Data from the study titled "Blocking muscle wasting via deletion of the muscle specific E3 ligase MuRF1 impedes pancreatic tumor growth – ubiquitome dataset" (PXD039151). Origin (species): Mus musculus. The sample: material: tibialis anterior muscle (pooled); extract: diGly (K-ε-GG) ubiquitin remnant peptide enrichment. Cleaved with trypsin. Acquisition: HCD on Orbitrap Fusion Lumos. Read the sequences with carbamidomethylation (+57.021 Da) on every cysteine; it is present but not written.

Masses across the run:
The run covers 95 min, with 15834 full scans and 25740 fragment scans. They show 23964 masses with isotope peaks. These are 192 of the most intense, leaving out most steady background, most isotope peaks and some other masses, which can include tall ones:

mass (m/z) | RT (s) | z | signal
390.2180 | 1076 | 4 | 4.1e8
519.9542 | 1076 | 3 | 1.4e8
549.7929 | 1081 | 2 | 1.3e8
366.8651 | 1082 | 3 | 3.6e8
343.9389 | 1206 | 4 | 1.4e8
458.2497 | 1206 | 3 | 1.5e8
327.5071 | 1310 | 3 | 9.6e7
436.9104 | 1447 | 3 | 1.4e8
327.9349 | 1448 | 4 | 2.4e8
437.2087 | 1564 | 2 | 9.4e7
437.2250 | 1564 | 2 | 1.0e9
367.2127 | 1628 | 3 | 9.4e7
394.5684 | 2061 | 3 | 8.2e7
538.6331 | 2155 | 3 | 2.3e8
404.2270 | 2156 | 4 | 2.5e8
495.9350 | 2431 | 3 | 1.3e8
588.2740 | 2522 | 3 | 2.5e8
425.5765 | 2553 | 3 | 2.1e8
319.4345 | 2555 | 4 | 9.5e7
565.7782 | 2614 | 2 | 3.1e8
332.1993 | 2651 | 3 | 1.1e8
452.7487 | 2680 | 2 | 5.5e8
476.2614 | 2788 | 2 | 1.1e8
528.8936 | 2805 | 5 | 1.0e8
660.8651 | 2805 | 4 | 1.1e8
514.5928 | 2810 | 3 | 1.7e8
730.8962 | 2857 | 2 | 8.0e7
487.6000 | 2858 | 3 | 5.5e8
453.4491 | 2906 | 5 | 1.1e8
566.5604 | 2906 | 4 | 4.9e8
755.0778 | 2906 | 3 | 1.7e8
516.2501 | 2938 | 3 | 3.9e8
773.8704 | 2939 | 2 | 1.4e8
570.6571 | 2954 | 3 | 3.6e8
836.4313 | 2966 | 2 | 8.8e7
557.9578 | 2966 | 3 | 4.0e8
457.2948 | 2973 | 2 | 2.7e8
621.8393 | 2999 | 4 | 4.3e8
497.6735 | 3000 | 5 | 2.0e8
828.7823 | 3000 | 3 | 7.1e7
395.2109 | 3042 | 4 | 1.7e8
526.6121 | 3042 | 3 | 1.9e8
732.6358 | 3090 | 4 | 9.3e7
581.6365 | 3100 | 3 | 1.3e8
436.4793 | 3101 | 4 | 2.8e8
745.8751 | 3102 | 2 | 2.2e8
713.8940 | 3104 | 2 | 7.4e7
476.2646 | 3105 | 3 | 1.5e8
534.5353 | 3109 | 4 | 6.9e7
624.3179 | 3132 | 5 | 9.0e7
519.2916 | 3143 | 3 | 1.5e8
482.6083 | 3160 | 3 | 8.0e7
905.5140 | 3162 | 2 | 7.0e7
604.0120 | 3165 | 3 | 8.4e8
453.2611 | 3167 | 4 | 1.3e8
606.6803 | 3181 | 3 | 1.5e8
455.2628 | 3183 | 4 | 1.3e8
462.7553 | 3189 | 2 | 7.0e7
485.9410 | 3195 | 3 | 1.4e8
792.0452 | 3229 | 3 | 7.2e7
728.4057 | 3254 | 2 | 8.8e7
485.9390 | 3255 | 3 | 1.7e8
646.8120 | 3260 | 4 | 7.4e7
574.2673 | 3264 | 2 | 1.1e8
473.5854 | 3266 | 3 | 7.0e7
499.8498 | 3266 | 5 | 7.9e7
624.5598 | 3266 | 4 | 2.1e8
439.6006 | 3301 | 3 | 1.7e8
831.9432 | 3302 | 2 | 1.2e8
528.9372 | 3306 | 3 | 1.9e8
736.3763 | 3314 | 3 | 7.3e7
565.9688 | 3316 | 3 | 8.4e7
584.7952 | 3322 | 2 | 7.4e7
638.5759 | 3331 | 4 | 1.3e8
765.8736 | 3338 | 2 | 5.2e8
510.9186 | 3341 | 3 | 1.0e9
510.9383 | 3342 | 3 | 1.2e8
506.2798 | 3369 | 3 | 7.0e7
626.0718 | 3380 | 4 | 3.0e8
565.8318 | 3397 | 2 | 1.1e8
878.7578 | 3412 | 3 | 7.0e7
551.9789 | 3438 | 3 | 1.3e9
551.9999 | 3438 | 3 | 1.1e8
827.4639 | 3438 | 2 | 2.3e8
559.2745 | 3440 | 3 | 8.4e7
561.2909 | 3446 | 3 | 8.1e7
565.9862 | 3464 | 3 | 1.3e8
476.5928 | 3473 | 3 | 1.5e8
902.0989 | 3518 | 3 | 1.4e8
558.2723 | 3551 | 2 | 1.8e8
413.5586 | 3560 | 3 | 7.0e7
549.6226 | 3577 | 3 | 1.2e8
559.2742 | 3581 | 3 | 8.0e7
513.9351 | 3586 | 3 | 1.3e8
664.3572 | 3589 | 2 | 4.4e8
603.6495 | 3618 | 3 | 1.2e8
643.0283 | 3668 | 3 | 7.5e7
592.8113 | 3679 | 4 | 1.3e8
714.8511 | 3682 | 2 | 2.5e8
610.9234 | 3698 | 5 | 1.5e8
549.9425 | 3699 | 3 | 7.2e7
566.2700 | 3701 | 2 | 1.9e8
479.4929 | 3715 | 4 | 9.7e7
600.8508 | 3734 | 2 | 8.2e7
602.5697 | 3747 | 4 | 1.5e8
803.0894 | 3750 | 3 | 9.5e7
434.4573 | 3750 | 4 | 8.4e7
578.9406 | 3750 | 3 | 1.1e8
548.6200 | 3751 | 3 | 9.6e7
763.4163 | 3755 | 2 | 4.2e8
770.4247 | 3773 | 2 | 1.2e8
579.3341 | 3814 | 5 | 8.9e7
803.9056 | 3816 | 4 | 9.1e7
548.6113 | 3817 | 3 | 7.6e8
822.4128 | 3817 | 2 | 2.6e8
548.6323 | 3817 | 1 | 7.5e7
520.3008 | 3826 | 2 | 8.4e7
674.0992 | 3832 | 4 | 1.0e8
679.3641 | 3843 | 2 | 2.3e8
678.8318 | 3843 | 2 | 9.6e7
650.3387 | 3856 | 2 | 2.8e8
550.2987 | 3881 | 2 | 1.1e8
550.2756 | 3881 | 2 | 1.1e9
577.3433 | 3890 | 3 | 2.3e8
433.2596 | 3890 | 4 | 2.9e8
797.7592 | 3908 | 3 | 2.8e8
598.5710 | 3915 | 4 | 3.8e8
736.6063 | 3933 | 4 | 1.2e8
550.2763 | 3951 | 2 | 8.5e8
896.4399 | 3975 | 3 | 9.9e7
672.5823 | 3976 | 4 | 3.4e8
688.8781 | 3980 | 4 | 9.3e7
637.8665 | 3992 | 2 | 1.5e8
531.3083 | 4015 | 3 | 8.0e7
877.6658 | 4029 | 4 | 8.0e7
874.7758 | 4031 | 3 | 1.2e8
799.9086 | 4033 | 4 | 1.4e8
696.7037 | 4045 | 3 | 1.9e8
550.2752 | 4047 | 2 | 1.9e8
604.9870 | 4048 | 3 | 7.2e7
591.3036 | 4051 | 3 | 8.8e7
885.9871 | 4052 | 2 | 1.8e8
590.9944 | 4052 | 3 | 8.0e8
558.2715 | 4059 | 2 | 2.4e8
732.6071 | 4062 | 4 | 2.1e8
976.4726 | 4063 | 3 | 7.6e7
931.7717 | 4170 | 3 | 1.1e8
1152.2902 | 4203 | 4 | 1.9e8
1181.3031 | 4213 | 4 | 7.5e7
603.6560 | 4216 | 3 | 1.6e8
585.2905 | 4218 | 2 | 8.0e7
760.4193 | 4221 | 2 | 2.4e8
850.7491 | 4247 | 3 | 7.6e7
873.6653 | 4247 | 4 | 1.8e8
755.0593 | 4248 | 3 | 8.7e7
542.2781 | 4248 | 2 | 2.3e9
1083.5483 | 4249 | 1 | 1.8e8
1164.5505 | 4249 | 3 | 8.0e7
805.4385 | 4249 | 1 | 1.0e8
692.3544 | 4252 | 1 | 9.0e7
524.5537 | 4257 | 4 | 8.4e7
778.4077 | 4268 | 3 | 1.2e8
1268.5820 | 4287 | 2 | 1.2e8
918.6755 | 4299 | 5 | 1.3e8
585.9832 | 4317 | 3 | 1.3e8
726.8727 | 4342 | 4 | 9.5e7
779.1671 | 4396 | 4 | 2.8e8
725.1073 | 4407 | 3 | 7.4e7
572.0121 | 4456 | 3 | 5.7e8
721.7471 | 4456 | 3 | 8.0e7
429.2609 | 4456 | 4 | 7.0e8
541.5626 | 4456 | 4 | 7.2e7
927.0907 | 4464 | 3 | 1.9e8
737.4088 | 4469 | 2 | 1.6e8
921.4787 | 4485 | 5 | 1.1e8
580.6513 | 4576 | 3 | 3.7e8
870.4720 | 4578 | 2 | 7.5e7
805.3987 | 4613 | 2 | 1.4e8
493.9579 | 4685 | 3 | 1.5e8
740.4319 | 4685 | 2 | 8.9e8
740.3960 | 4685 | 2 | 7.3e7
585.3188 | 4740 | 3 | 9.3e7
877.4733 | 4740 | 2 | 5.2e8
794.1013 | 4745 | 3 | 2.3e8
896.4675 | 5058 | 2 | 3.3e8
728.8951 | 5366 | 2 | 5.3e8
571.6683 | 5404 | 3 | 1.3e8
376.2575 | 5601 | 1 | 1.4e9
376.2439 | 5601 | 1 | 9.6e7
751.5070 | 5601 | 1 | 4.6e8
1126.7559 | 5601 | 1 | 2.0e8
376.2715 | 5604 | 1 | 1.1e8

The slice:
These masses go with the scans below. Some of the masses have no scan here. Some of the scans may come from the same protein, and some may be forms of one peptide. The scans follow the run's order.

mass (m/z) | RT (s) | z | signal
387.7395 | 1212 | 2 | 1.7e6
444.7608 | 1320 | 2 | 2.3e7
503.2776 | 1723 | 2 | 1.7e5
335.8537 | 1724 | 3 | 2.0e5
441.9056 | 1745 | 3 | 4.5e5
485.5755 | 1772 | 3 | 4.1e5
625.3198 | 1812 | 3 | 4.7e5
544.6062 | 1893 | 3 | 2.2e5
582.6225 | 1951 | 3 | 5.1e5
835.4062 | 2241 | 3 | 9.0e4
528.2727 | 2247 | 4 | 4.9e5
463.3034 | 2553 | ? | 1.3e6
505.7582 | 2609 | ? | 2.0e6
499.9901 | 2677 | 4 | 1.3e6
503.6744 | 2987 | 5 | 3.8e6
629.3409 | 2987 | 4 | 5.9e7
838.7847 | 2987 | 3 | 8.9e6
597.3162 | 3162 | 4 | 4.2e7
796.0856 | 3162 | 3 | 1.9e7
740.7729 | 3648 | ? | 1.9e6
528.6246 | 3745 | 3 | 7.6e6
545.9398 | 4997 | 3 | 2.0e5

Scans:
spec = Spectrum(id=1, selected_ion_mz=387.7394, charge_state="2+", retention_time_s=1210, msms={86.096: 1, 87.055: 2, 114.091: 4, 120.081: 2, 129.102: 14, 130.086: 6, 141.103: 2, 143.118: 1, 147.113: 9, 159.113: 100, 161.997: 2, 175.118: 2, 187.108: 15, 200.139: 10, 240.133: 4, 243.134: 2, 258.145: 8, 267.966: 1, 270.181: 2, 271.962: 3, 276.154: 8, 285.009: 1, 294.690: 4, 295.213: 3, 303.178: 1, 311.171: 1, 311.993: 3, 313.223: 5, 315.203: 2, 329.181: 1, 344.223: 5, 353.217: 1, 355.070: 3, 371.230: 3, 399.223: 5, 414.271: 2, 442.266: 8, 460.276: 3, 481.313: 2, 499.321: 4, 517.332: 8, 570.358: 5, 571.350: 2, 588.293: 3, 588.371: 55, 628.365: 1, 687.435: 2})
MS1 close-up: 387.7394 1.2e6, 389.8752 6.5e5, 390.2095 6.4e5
Fragment annotation: 86.10 -> Imm-L/I, 129.10 -> y(1)-H2O+, 130.09 -> y(1)-NH3+, 147.11 -> y(1)+, 159.11 -> a(2)+, 187.11 -> b(2)+, 200.14 -> AK internal, 240.13 -> b(3)-H2O+, 243.13 -> LE internal, 258.15 -> b(3)+, 276.15 -> y(2)+, 294.69 -> y(5)++, 313.22 -> AKL internal, 344.22 -> y(6)++, 371.23 -> y(3)-H2O+, 442.27 -> AKLE internal, 481.31 -> b(5)-H2O+, 499.32 -> b(5)+, 517.33 -> y(4)+, 570.36 -> y(5)-H2O+, 571.35 -> y(5)-NH3+, 588.37 -> y(5)+, 628.37 -> b(6)+, 687.44 -> y(6)+
ID: SVAKLEK
Confidence: secure, 98%
Protein: Tropomyosin beta chain (Tpm2, P58774) (or a close relative)

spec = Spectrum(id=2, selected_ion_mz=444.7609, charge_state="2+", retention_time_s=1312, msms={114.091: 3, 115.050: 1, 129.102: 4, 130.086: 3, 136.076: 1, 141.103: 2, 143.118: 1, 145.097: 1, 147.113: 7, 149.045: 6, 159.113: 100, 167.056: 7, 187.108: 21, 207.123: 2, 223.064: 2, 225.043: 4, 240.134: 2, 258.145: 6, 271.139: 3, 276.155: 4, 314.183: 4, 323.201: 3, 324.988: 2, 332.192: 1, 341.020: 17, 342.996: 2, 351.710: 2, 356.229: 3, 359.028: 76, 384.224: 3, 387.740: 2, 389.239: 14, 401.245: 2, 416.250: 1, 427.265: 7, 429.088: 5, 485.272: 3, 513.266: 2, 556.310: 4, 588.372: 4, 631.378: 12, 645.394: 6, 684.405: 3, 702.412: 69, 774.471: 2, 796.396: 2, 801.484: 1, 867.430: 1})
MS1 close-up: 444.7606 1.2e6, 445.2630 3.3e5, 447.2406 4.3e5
Relative to scan 1, this peptide measures about 114.04 Da heavier. The peaks in common include that scan's b(2)+, b(3)+, y(1)+ and y(2)+. Shifted by that mass, divided by the ion's charge: scan 1's y(4)+ to 631.38, y(5)+ to 702.41, y(5)++ to 351.71, y(6)+ to 801.48, y(6)++ to 401.25.
Fragment annotation: 129.10 -> y(1)-H2O+, 130.09 -> y(1)-NH3+, 147.11 -> y(1)+, 159.11 -> a(2)+, 187.11 -> b(2)+, 240.13 -> b(3)-H2O+, 258.15 -> b(3)+, 276.16 -> y(2)+, 314.18 -> AK(gg) internal, 351.71 -> y(5)++, 356.23 -> K(gg)L internal, 389.24 -> y(3)+, 401.25 -> y(6)++, 427.27 -> AK(gg)L internal, 485.27 -> K(gg)LE internal, 556.31 -> AK(gg)LE internal, 631.38 -> y(4)+, 684.41 -> y(5)-H2O+, 702.41 -> y(5)+, 801.48 -> y(6)+
ID: SVAK(gg)LEK
Confidence: secure, 99%
Protein: Tropomyosin beta chain (Tpm2, P58774) (or a close relative)

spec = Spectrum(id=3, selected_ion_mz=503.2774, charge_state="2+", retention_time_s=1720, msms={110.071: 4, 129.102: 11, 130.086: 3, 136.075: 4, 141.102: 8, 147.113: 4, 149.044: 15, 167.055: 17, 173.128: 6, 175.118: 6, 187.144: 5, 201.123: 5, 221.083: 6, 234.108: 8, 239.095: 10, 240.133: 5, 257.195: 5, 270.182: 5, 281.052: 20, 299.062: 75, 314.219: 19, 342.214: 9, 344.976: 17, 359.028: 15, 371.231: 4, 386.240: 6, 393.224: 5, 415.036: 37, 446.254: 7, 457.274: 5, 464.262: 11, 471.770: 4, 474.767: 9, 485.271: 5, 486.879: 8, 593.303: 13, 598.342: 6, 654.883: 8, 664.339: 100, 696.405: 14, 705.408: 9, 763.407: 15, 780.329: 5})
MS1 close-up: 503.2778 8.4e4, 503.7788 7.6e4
Fragment annotation: 175.12 -> y(1)+, 314.22 -> a(2)+, 342.21 -> b(2)+, 393.22 -> y(3)+, 464.26 -> y(4)+, 593.30 -> y(5)+, 664.34 -> y(6)+, 763.41 -> y(7)+
ID: K(gg)VAEAFAR
Confidence: secure, 99%
Protein: Glycerol-3-phosphate dehydrogenase [NAD(+)], cytoplasmic (Gpd1, P13707)

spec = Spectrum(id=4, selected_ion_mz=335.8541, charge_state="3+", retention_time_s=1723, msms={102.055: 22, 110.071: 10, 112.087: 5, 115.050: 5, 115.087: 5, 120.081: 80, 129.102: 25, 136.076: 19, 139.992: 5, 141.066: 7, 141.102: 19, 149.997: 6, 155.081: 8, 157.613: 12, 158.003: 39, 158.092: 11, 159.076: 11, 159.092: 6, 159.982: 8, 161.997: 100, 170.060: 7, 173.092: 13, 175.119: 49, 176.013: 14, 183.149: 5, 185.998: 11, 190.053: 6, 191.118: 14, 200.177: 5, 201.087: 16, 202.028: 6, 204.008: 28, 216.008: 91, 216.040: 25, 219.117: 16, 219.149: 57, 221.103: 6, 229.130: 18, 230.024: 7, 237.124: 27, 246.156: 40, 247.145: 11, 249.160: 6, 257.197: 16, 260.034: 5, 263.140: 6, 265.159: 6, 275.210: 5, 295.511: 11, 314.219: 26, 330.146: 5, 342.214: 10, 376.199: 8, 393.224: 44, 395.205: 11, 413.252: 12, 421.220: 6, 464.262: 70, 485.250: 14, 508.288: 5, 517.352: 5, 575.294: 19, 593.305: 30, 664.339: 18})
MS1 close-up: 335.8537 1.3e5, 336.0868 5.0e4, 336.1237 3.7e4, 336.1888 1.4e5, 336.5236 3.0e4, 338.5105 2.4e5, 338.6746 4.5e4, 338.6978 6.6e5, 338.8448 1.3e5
The same neutral mass as scan 3, in a different charge state and at about the same time. Shared peaks include scan 3's b(2)+, y(1)+, y(3)+, y(4)+, y(5)+ and y(6)+.
Fragment annotation: 102.06 -> Imm-E, 112.09 -> Imm-R-NH3, 120.08 -> Imm-F, 158.09 -> y(1)-NH3+, 175.12 -> y(1)+, 229.13 -> y(2)-NH3+, 246.16 -> y(2)+, 263.14 -> b(4)-NH3++, 314.22 -> a(2)+, 342.21 -> b(2)+, 376.20 -> y(3)-NH3+, 393.22 -> y(3)+, 413.25 -> b(3)+, 464.26 -> y(4)+, 575.29 -> y(5)-H2O+, 593.31 -> y(5)+, 664.34 -> y(6)+
ID: K(gg)VAEAFAR
Confidence: secure, 99%
Protein: Glycerol-3-phosphate dehydrogenase [NAD(+)], cytoplasmic (Gpd1, P13707)

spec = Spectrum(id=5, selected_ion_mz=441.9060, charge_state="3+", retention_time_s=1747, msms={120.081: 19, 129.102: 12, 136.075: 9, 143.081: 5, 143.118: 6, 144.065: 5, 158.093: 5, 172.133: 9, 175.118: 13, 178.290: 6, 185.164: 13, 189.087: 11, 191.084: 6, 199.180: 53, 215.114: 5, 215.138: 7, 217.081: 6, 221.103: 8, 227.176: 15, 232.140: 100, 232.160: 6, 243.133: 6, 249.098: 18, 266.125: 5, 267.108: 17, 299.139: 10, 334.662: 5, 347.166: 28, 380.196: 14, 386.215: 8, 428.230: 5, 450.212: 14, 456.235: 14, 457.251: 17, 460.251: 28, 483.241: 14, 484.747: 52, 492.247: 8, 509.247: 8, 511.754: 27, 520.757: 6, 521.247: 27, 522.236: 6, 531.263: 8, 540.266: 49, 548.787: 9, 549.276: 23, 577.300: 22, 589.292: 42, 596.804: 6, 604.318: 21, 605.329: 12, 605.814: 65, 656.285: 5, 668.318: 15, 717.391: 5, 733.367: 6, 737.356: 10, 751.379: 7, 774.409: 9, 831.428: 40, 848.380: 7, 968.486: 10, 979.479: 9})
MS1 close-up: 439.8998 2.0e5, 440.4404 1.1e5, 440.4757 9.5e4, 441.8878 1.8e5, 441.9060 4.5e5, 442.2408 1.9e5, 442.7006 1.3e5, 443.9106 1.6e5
Fragment annotation: 158.09 -> y(1)-NH3+, 175.12 -> y(1)+, 199.18 -> a(2)+, 215.11 -> y(2)-NH3+, 215.14 -> LE-CO internal, 227.18 -> b(2)+, 232.14 -> y(2)+, 243.13 -> LE internal, 249.10 -> EH-H2O internal, 267.11 -> EH internal, 347.17 -> y(3)+, 460.25 -> y(4)+, 484.75 -> y(7)++, 509.25 -> EHK(gg) internal, 540.27 -> y(8)-H2O++, 589.29 -> y(5)+, 596.80 -> y(9)-H2O++, 605.81 -> y(9)++, 831.43 -> y(6)+, 968.49 -> y(7)+
ID: LLEHK(gg)EIDGR
Confidence: secure, 99%
Protein: 26S proteasome regulatory subunit 10B (Psmc6, P62334)

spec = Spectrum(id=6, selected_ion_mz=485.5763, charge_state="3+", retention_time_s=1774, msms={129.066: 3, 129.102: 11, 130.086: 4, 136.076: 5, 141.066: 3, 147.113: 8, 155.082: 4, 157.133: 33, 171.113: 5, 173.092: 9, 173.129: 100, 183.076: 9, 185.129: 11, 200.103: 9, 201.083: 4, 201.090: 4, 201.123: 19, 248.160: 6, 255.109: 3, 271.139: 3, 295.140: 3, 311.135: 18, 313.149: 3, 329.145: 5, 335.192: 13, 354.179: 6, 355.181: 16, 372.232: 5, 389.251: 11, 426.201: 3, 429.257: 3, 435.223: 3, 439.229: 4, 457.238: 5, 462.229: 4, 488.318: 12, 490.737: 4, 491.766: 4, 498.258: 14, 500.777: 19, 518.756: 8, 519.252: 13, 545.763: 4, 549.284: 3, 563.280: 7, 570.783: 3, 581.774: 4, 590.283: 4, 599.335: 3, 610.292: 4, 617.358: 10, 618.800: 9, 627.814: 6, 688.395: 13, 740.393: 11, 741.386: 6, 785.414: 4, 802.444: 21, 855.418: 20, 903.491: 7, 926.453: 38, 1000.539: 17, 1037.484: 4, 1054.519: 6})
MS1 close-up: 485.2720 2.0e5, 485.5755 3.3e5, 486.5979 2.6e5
Fragment annotation: 129.10 -> y(1)-H2O+, 130.09 -> y(1)-NH3+, 136.08 -> Imm-Y, 147.11 -> y(1)+, 173.13 -> a(2)+, 200.10 -> AQ internal, 201.12 -> b(2)+, 248.16 -> y(2)+, 271.14 -> AQA internal, 311.14 -> EAQ-H2O internal, 329.15 -> EAQ internal, 335.19 -> y(3)+, 498.26 -> y(4)+, 518.76 -> y(8)-H2O++, 519.25 -> y(8)-NH3++, 563.28 -> y(9)++, 618.80 -> y(10)-H2O++, 740.39 -> y(5)+, 855.42 -> y(6)+, 926.45 -> y(7)+, 1037.48 -> y(8)-NH3+, 1054.52 -> y(8)+
ID: SLEAQADK(gg)YSTK
Confidence: secure, 99%
Protein: Tropomyosin beta chain (Tpm2, P58774)

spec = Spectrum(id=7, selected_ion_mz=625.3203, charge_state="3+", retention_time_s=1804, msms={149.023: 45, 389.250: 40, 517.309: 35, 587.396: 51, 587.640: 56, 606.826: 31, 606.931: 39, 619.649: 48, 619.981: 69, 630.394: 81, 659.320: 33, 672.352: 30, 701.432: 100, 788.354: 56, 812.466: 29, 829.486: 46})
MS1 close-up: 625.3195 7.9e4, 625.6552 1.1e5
Fragment annotation: 389.25 -> y(2)+, 517.31 -> y(3)+, 619.65 -> p-NH3+++, 619.98 -> p-NH3+++ M+1, 630.39 -> y(4)+, 659.32 -> b(5)+, 701.43 -> y(5)+, 788.35 -> b(6)+, 812.47 -> y(6)-NH3+, 829.49 -> y(6)+
ID: CKQLEEEQQALQK(gg)K
Confidence: probable, 90%
Alternative assignments: CKQLEEEQQALQKK(gg), outside chance, 10%
The peaks do not settle the modification site.
Protein: Tropomyosin beta chain (Tpm2, P58774)

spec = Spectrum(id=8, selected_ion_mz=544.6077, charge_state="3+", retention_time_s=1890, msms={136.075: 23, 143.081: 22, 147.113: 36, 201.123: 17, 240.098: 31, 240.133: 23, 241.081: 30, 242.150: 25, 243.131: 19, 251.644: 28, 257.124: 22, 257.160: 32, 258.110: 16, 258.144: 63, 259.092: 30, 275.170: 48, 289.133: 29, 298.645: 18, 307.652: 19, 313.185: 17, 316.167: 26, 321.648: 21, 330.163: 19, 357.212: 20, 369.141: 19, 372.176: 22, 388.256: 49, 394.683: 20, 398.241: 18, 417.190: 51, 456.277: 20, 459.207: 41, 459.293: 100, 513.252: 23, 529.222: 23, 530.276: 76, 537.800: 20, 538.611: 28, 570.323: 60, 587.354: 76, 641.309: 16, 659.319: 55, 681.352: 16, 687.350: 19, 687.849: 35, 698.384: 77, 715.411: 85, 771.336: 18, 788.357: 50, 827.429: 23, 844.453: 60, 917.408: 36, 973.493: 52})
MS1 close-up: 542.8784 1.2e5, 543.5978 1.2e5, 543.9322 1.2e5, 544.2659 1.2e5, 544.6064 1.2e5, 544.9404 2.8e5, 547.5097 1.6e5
Relative to scan 7, this peptide measures about 242.14 Da lighter. Recurring here: that scan's b(5)+ and b(6)+. Moved by the same mass: scan 7's y(2)+ to 147.11 (y(1)+ here), y(3)+ to 275.17 (y(2)+ here), y(4)+ to 388.26 (y(3)+ here), y(5)+ to 459.29 (y(4)+ here), y(6)+ to 587.35 (y(5)+ here).
Fragment annotation: 147.11 -> y(1)+, 240.10 -> EQ-H2O internal, 241.08 -> EE-H2O internal, 242.15 -> QL internal, 257.12 -> b(4)-NH3++, 257.16 -> y(2)-H2O+, 258.11 -> EQ internal, 258.14 -> y(2)-NH3+, 259.09 -> EE internal, 275.17 -> y(2)+, 289.13 -> b(2)+, 313.19 -> QAL internal, 321.65 -> b(5)-NH3++, 330.16 -> b(5)++, 372.18 -> LEE internal, 388.26 -> y(3)+, 394.68 -> b(6)++, 417.19 -> b(3)+, 459.21 -> b(7)++, 459.29 -> y(4)+, 513.25 -> b(4)-NH3+, 530.28 -> b(4)+, 570.32 -> y(5)-NH3+, 587.35 -> y(5)+, 641.31 -> b(5)-H2O+, 659.32 -> b(5)+, 698.38 -> y(6)-NH3+, 715.41 -> y(6)+, 771.34 -> b(6)-NH3+, 788.36 -> b(6)+, 827.43 -> y(7)-NH3+, 844.45 -> y(7)+, 917.41 -> b(7)+, 973.49 -> y(8)+
ID: CKQLEEEQQALQK
Confidence: secure, 99%
Protein: Tropomyosin beta chain (Tpm2, P58774)

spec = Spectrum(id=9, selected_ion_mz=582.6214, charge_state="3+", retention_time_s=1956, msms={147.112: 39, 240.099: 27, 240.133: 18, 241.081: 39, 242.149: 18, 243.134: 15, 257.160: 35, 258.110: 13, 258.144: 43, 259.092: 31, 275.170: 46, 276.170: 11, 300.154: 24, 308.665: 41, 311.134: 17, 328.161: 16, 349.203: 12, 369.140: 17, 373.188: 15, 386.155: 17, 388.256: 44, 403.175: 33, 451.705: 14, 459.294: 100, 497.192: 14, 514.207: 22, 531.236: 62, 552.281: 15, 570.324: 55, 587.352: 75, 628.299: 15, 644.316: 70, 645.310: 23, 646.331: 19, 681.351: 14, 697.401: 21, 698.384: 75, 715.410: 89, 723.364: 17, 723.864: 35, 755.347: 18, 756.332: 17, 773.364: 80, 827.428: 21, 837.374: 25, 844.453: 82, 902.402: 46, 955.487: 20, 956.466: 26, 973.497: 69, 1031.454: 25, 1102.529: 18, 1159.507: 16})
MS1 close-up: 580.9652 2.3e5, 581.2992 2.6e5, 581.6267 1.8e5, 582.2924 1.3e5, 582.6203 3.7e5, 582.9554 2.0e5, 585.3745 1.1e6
Relative to scan 8, the neutral mass is about 114.04 Da heavier. Recurring here: that scan's y(1)+, y(2)+, y(3)+, y(4)+, y(5)+, y(6)+, y(7)+ and y(8)+. Moved by the same mass: that scan's b(2)+ to 403.18, b(3)+ to 531.24, b(4)+ to 644.32, b(5)+ to 773.36, b(6)+ to 902.40.
Fragment annotation: 147.11 -> y(1)+, 240.10 -> EQ-H2O internal, 241.08 -> EE-H2O internal, 242.15 -> QL internal, 243.13 -> LE internal, 257.16 -> y(2)-H2O+, 258.11 -> EQ internal, 258.14 -> y(2)-NH3+, 259.09 -> EE internal, 275.17 -> y(2)+, 328.16 -> QQA internal, 386.16 -> b(2)-NH3+, 388.26 -> y(3)+, 403.18 -> b(2)+, 451.71 -> b(6)++, 459.29 -> y(4)+, 514.21 -> b(3)-NH3+, 531.24 -> b(3)+, 570.32 -> y(5)-NH3+, 587.35 -> y(5)+, 644.32 -> b(4)+, 698.38 -> y(6)-NH3+, 715.41 -> y(6)+, 755.35 -> b(5)-H2O+, 756.33 -> b(5)-NH3+, 773.36 -> b(5)+, 827.43 -> y(7)-NH3+, 844.45 -> y(7)+, 902.40 -> b(6)+, 955.49 -> y(8)-H2O+, 956.47 -> y(8)-NH3+, 973.50 -> y(8)+, 1031.45 -> b(7)+, 1102.53 -> y(9)+, 1159.51 -> b(8)+
ID: CK(gg)QLEEEQQALQK
Confidence: secure, 99%
Protein: Tropomyosin beta chain (Tpm2, P58774)

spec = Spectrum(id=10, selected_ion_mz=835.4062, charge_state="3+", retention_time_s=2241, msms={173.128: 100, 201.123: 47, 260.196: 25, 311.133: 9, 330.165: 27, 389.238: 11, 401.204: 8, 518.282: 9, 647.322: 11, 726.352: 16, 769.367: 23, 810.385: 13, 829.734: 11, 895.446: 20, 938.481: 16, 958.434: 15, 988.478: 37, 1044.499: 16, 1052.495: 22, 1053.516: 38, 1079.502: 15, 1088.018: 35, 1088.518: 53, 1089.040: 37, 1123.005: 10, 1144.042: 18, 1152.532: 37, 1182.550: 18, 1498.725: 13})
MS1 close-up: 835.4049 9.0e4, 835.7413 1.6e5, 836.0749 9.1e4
Fragment annotation: 173.13 -> a(2)+, 201.12 -> b(2)+, 260.20 -> y(2)+, 330.17 -> b(3)+, 389.24 -> y(3)+, 401.20 -> b(4)+, 518.28 -> y(4)+, 647.32 -> y(5)+, 726.35 -> b(13)++, 810.39 -> y(6)+, 829.73 -> p-NH3+++, 895.45 -> y(14)++, 938.48 -> y(7)+, 988.48 -> y(16)++, 1052.50 -> y(17)++, 1053.52 -> y(8)+, 1079.50 -> y(18)-NH3++, 1088.02 -> y(18)++, 1088.52 -> y(18)++ M+1, 1123.01 -> b(19)++, 1144.04 -> y(19)-NH3++, 1152.53 -> y(19)++, 1182.55 -> y(9)+, 1498.73 -> y(12)+
ID: SLEAQADKYSTKEDKYEEEIK
Confidence: secure, 99%
Protein: Tropomyosin beta chain (Tpm2, P58774)

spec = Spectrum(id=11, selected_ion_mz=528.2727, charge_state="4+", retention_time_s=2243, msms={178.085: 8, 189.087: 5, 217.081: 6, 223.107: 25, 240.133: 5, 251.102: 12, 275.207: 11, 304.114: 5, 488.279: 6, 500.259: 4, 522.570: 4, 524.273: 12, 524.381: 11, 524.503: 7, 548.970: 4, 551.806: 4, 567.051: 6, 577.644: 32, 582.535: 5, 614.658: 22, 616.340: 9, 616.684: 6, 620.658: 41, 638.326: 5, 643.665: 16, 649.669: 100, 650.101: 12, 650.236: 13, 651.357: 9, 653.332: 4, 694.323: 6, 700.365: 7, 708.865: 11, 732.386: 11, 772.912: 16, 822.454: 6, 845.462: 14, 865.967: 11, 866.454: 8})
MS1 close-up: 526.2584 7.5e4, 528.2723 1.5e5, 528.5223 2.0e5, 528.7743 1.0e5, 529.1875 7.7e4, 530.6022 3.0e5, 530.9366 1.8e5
Fragment annotation: 189.09 -> SE-CO internal, 217.08 -> SE internal, 223.11 -> a(2)+, 251.10 -> b(2)+, 275.21 -> y(2)+, 304.11 -> SES internal, 551.81 -> y(9)++, 577.64 -> y(15)+++, 620.66 -> y(16)+++, 649.67 -> y(17)+++, 651.36 -> y(11)++, 708.87 -> y(12)++, 732.39 -> y(6)+, 772.91 -> y(13)++, 822.45 -> y(14)++, 845.46 -> y(7)+, 865.97 -> y(15)++
ID: YSESVKDAQEKLEQAEKK
Confidence: secure, 99%
Protein: Tropomyosin beta chain (Tpm2, P58774)

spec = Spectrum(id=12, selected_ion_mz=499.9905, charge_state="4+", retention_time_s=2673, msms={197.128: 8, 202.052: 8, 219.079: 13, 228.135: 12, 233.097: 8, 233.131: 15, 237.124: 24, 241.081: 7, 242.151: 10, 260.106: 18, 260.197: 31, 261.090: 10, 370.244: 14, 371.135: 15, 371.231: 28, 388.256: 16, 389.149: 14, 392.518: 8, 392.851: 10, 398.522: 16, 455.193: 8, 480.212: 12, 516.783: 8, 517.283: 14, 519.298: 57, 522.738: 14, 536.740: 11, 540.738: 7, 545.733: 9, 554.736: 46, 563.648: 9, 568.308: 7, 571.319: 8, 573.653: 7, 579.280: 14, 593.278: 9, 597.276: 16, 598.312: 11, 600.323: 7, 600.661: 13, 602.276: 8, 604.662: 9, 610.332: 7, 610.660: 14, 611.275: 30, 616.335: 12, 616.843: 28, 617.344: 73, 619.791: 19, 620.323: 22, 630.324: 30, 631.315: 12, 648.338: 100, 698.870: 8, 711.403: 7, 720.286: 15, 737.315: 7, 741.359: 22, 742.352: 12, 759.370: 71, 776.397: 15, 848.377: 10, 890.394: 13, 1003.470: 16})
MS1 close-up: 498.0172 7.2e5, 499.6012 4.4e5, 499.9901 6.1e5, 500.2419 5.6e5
Fragment annotation: 219.08 -> b(2)+, 233.10 -> ME-CO internal, 242.15 -> LQ internal, 260.11 -> MQ internal, 260.20 -> y(2)+, 261.09 -> ME internal, 370.24 -> y(3)-H2O+, 371.14 -> QEM-H2O internal, 371.23 -> y(3)-NH3+, 388.26 -> y(3)+, 389.15 -> QEM internal, 519.30 -> y(4)+, 545.73 -> b(9)-H2O++, 554.74 -> b(9)++, 602.28 -> b(10)-H2O++, 611.28 -> b(10)++, 630.32 -> y(5)-H2O+, 631.32 -> y(5)-NH3+, 648.34 -> y(5)+, 720.29 -> b(6)+, 759.37 -> y(6)-NH3+, 776.40 -> y(6)+, 848.38 -> b(7)+
ID: AM(ox)KDEEKMELQEMQLK
Confidence: secure, 99%
Protein: Tropomyosin beta chain (Tpm2, P58774)

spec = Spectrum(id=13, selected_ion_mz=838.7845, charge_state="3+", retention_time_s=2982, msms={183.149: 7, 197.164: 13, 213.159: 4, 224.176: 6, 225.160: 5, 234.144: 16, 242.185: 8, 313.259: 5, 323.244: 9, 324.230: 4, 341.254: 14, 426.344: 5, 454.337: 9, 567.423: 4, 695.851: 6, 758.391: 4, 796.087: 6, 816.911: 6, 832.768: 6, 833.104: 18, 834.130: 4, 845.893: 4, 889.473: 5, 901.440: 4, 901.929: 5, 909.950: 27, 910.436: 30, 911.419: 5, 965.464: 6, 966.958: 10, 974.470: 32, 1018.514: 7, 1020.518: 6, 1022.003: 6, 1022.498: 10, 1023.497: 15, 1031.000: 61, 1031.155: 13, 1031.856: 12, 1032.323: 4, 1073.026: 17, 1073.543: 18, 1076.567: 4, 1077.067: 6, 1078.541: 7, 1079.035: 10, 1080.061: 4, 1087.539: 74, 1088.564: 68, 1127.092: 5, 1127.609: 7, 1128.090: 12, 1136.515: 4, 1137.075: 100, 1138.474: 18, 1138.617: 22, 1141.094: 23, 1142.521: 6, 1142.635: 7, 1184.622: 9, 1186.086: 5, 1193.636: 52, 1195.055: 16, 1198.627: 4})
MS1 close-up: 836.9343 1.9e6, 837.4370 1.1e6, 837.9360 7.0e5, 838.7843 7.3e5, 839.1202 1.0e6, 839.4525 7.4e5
Fragment annotation: 213.16 -> LV internal, 224.18 -> b(2)-H2O+, 225.16 -> b(2)-NH3+, 234.14 -> y(2)+, 242.19 -> b(2)+, 313.26 -> a(3)+, 323.24 -> b(3)-H2O+, 324.23 -> b(3)-NH3+, 341.25 -> b(3)+, 426.34 -> a(4)+, 454.34 -> b(4)+, 567.42 -> b(5)+, 695.85 -> y(12)++, 758.39 -> y(20)+++, 796.09 -> y(21)+++, 816.91 -> y(14)++, 832.77 -> p-H2O+++, 833.10 -> p-NH3+++, 889.47 -> y(8)+, 901.44 -> y(16)-NH3++, 909.95 -> y(16)++, 965.46 -> y(17)-H2O++, 974.47 -> y(17)++, 1018.51 -> y(9)+, 1022.00 -> y(18)-H2O++, 1022.50 -> y(18)-NH3++, 1031.00 -> y(18)++, 1076.57 -> b(19)++, 1077.07 -> b(19)++ M+1, 1078.54 -> y(19)-H2O++, 1079.04 -> y(19)-NH3++, 1087.54 -> y(19)++, 1128.09 -> y(20)-H2O++, 1137.08 -> y(20)++, 1141.09 -> b(20)++, 1184.62 -> b(21)++, 1193.64 -> y(21)++
ID: KLVILEGELERSEERAEVAESK
Confidence: secure, 99%
Protein: Tropomyosin beta chain (Tpm2, P58774)

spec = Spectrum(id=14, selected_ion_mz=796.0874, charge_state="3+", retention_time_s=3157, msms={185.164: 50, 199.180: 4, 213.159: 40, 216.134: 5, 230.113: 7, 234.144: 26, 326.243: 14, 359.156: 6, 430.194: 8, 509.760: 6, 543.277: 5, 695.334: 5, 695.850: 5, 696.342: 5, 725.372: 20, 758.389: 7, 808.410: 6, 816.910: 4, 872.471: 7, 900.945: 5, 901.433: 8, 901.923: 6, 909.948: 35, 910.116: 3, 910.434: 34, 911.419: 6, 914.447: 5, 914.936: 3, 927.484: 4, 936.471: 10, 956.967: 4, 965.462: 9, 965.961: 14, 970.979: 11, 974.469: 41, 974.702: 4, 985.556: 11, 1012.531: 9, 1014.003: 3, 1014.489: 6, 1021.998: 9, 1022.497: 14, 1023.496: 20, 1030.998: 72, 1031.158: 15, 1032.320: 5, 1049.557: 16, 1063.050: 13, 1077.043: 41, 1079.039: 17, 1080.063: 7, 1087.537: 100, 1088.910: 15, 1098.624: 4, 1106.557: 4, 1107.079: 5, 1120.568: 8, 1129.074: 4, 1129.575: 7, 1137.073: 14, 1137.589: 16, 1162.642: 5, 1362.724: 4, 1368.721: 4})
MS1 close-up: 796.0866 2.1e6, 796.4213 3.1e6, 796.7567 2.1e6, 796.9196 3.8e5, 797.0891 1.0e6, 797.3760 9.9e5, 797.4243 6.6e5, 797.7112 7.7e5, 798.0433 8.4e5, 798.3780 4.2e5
Against scan 13, this peptide measures about 128.09 Da lighter. Recurring here: that scan's y(12)++, y(14)++, y(16)++, y(17)++, y(18)++, y(19)++, y(20)++ and y(20)+++. Shifted by that mass, divided by the ion's charge: scan 13's b(3)+ to 213.16 (b(2)+ here), b(4)+ to 326.24 (b(3)+ here), b(19)++ to 1012.53 (b(18)++ here), b(20)++ to 1077.04 (b(19)++ here), b(21)++ to 1120.57 (b(20)++ here).
Fragment annotation: 185.16 -> a(2)+, 213.16 -> b(2)+, 216.13 -> y(2)-H2O+, 234.14 -> y(2)+, 326.24 -> b(3)+, 509.76 -> y(9)++, 695.85 -> y(12)++, 758.39 -> y(20)+++, 808.41 -> y(14)-NH3++, 816.91 -> y(14)++, 900.95 -> y(16)-H2O++, 901.43 -> y(16)-NH3++, 909.95 -> y(16)++, 927.48 -> b(16)++, 965.46 -> y(17)-H2O++, 965.96 -> y(17)-NH3++, 974.47 -> y(17)++, 1012.53 -> b(18)++, 1022.00 -> y(18)-H2O++, 1022.50 -> y(18)-NH3++, 1031.00 -> y(18)++, 1077.04 -> b(19)++, 1079.04 -> y(19)-NH3++, 1087.54 -> y(19)++, 1120.57 -> b(20)++, 1137.07 -> y(20)++, 1368.72 -> b(12)+
ID: LVILEGELERSEERAEVAESK
Confidence: secure, 99%
Protein: Tropomyosin beta chain (Tpm2, P58774)

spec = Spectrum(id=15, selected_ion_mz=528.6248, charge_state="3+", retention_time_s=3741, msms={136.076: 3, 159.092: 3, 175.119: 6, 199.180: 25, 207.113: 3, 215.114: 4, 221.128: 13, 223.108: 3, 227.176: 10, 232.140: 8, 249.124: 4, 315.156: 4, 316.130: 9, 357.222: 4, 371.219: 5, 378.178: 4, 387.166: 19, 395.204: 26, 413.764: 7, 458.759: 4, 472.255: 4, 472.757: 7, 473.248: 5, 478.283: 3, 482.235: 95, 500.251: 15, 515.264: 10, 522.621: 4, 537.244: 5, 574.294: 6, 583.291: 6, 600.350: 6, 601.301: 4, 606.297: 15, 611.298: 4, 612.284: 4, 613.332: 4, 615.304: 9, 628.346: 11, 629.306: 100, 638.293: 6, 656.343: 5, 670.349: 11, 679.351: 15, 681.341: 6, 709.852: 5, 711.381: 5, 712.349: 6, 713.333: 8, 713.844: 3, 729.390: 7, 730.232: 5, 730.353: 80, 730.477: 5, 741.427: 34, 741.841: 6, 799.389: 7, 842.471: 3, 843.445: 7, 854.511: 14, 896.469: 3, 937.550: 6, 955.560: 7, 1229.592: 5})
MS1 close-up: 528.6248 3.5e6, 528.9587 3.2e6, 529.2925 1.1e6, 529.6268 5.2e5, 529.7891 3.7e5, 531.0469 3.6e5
Fragment annotation: none
ID: unassigned

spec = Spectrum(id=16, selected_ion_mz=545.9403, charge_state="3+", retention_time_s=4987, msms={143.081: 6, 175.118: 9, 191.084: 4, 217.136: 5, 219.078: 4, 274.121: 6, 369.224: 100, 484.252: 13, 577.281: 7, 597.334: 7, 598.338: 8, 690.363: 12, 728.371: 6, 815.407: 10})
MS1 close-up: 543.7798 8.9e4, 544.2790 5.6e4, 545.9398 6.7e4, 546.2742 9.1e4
Fragment annotation: 175.12 -> y(1)+, 191.08 -> MS-CO internal, 219.08 -> MS internal, 274.12 -> b(2)+, 369.22 -> y(3)+, 484.25 -> y(4)+, 577.28 -> b(5)+, 597.33 -> y(5)+, 690.36 -> b(6)+, 728.37 -> y(6)+, 815.41 -> y(7)+
ID: LCFVGLMSMIDPPR
Confidence: secure, 99%
Protein: Sodium/potassium-transporting ATPase subunit alpha-2 (Atp1a2, Q6PIE5) (or a close relative)

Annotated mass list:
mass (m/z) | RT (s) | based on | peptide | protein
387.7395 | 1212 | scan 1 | SVAKLEK | Tpm2 (or a close relative)
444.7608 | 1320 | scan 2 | SVAK(gg)LEK | Tpm2 (or a close relative)
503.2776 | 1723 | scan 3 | K(gg)VAEAFAR | Gpd1
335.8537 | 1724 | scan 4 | K(gg)VAEAFAR | Gpd1
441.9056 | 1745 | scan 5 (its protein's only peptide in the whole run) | LLEHK(gg)EIDGR | Psmc6 (rests on one peptide)
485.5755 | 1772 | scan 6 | SLEAQADK(gg)YSTK | Tpm2
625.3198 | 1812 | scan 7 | CKQLEEEQQALQK(gg)K (site uncertain) | Tpm2
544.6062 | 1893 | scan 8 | CKQLEEEQQALQK | Tpm2
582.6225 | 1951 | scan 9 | CK(gg)QLEEEQQALQK | Tpm2
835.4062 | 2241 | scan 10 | SLEAQADKYSTKEDKYEEEIK | Tpm2
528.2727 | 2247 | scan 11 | YSESVKDAQEKLEQAEKK | Tpm2
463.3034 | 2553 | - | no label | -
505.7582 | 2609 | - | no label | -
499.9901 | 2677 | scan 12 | AM(ox)KDEEKMELQEMQLK | Tpm2
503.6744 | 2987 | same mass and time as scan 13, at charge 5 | KLVILEGELERSEERAEVAESK | Tpm2
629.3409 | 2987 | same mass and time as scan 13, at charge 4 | KLVILEGELERSEERAEVAESK | Tpm2
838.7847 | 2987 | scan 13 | KLVILEGELERSEERAEVAESK | Tpm2
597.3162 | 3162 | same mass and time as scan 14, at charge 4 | LVILEGELERSEERAEVAESK | Tpm2
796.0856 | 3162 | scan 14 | LVILEGELERSEERAEVAESK | Tpm2
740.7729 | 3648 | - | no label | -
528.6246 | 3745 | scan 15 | no label | -
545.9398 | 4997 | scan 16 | LCFVGLMSMIDPPR | Atp1a2 (or a close relative)

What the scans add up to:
- Scans 1, 2, 6, 7, 8, 9, 10, 11, 12, 13 and 14: 9 peptides of Tropomyosin beta chain (Tpm2, P58774). These scans cover residues 36-49, 60-77, 134-149, 168-189, 206-226 and 245-251 of its 284 residues. 1 of the peptides could also come from a close relative.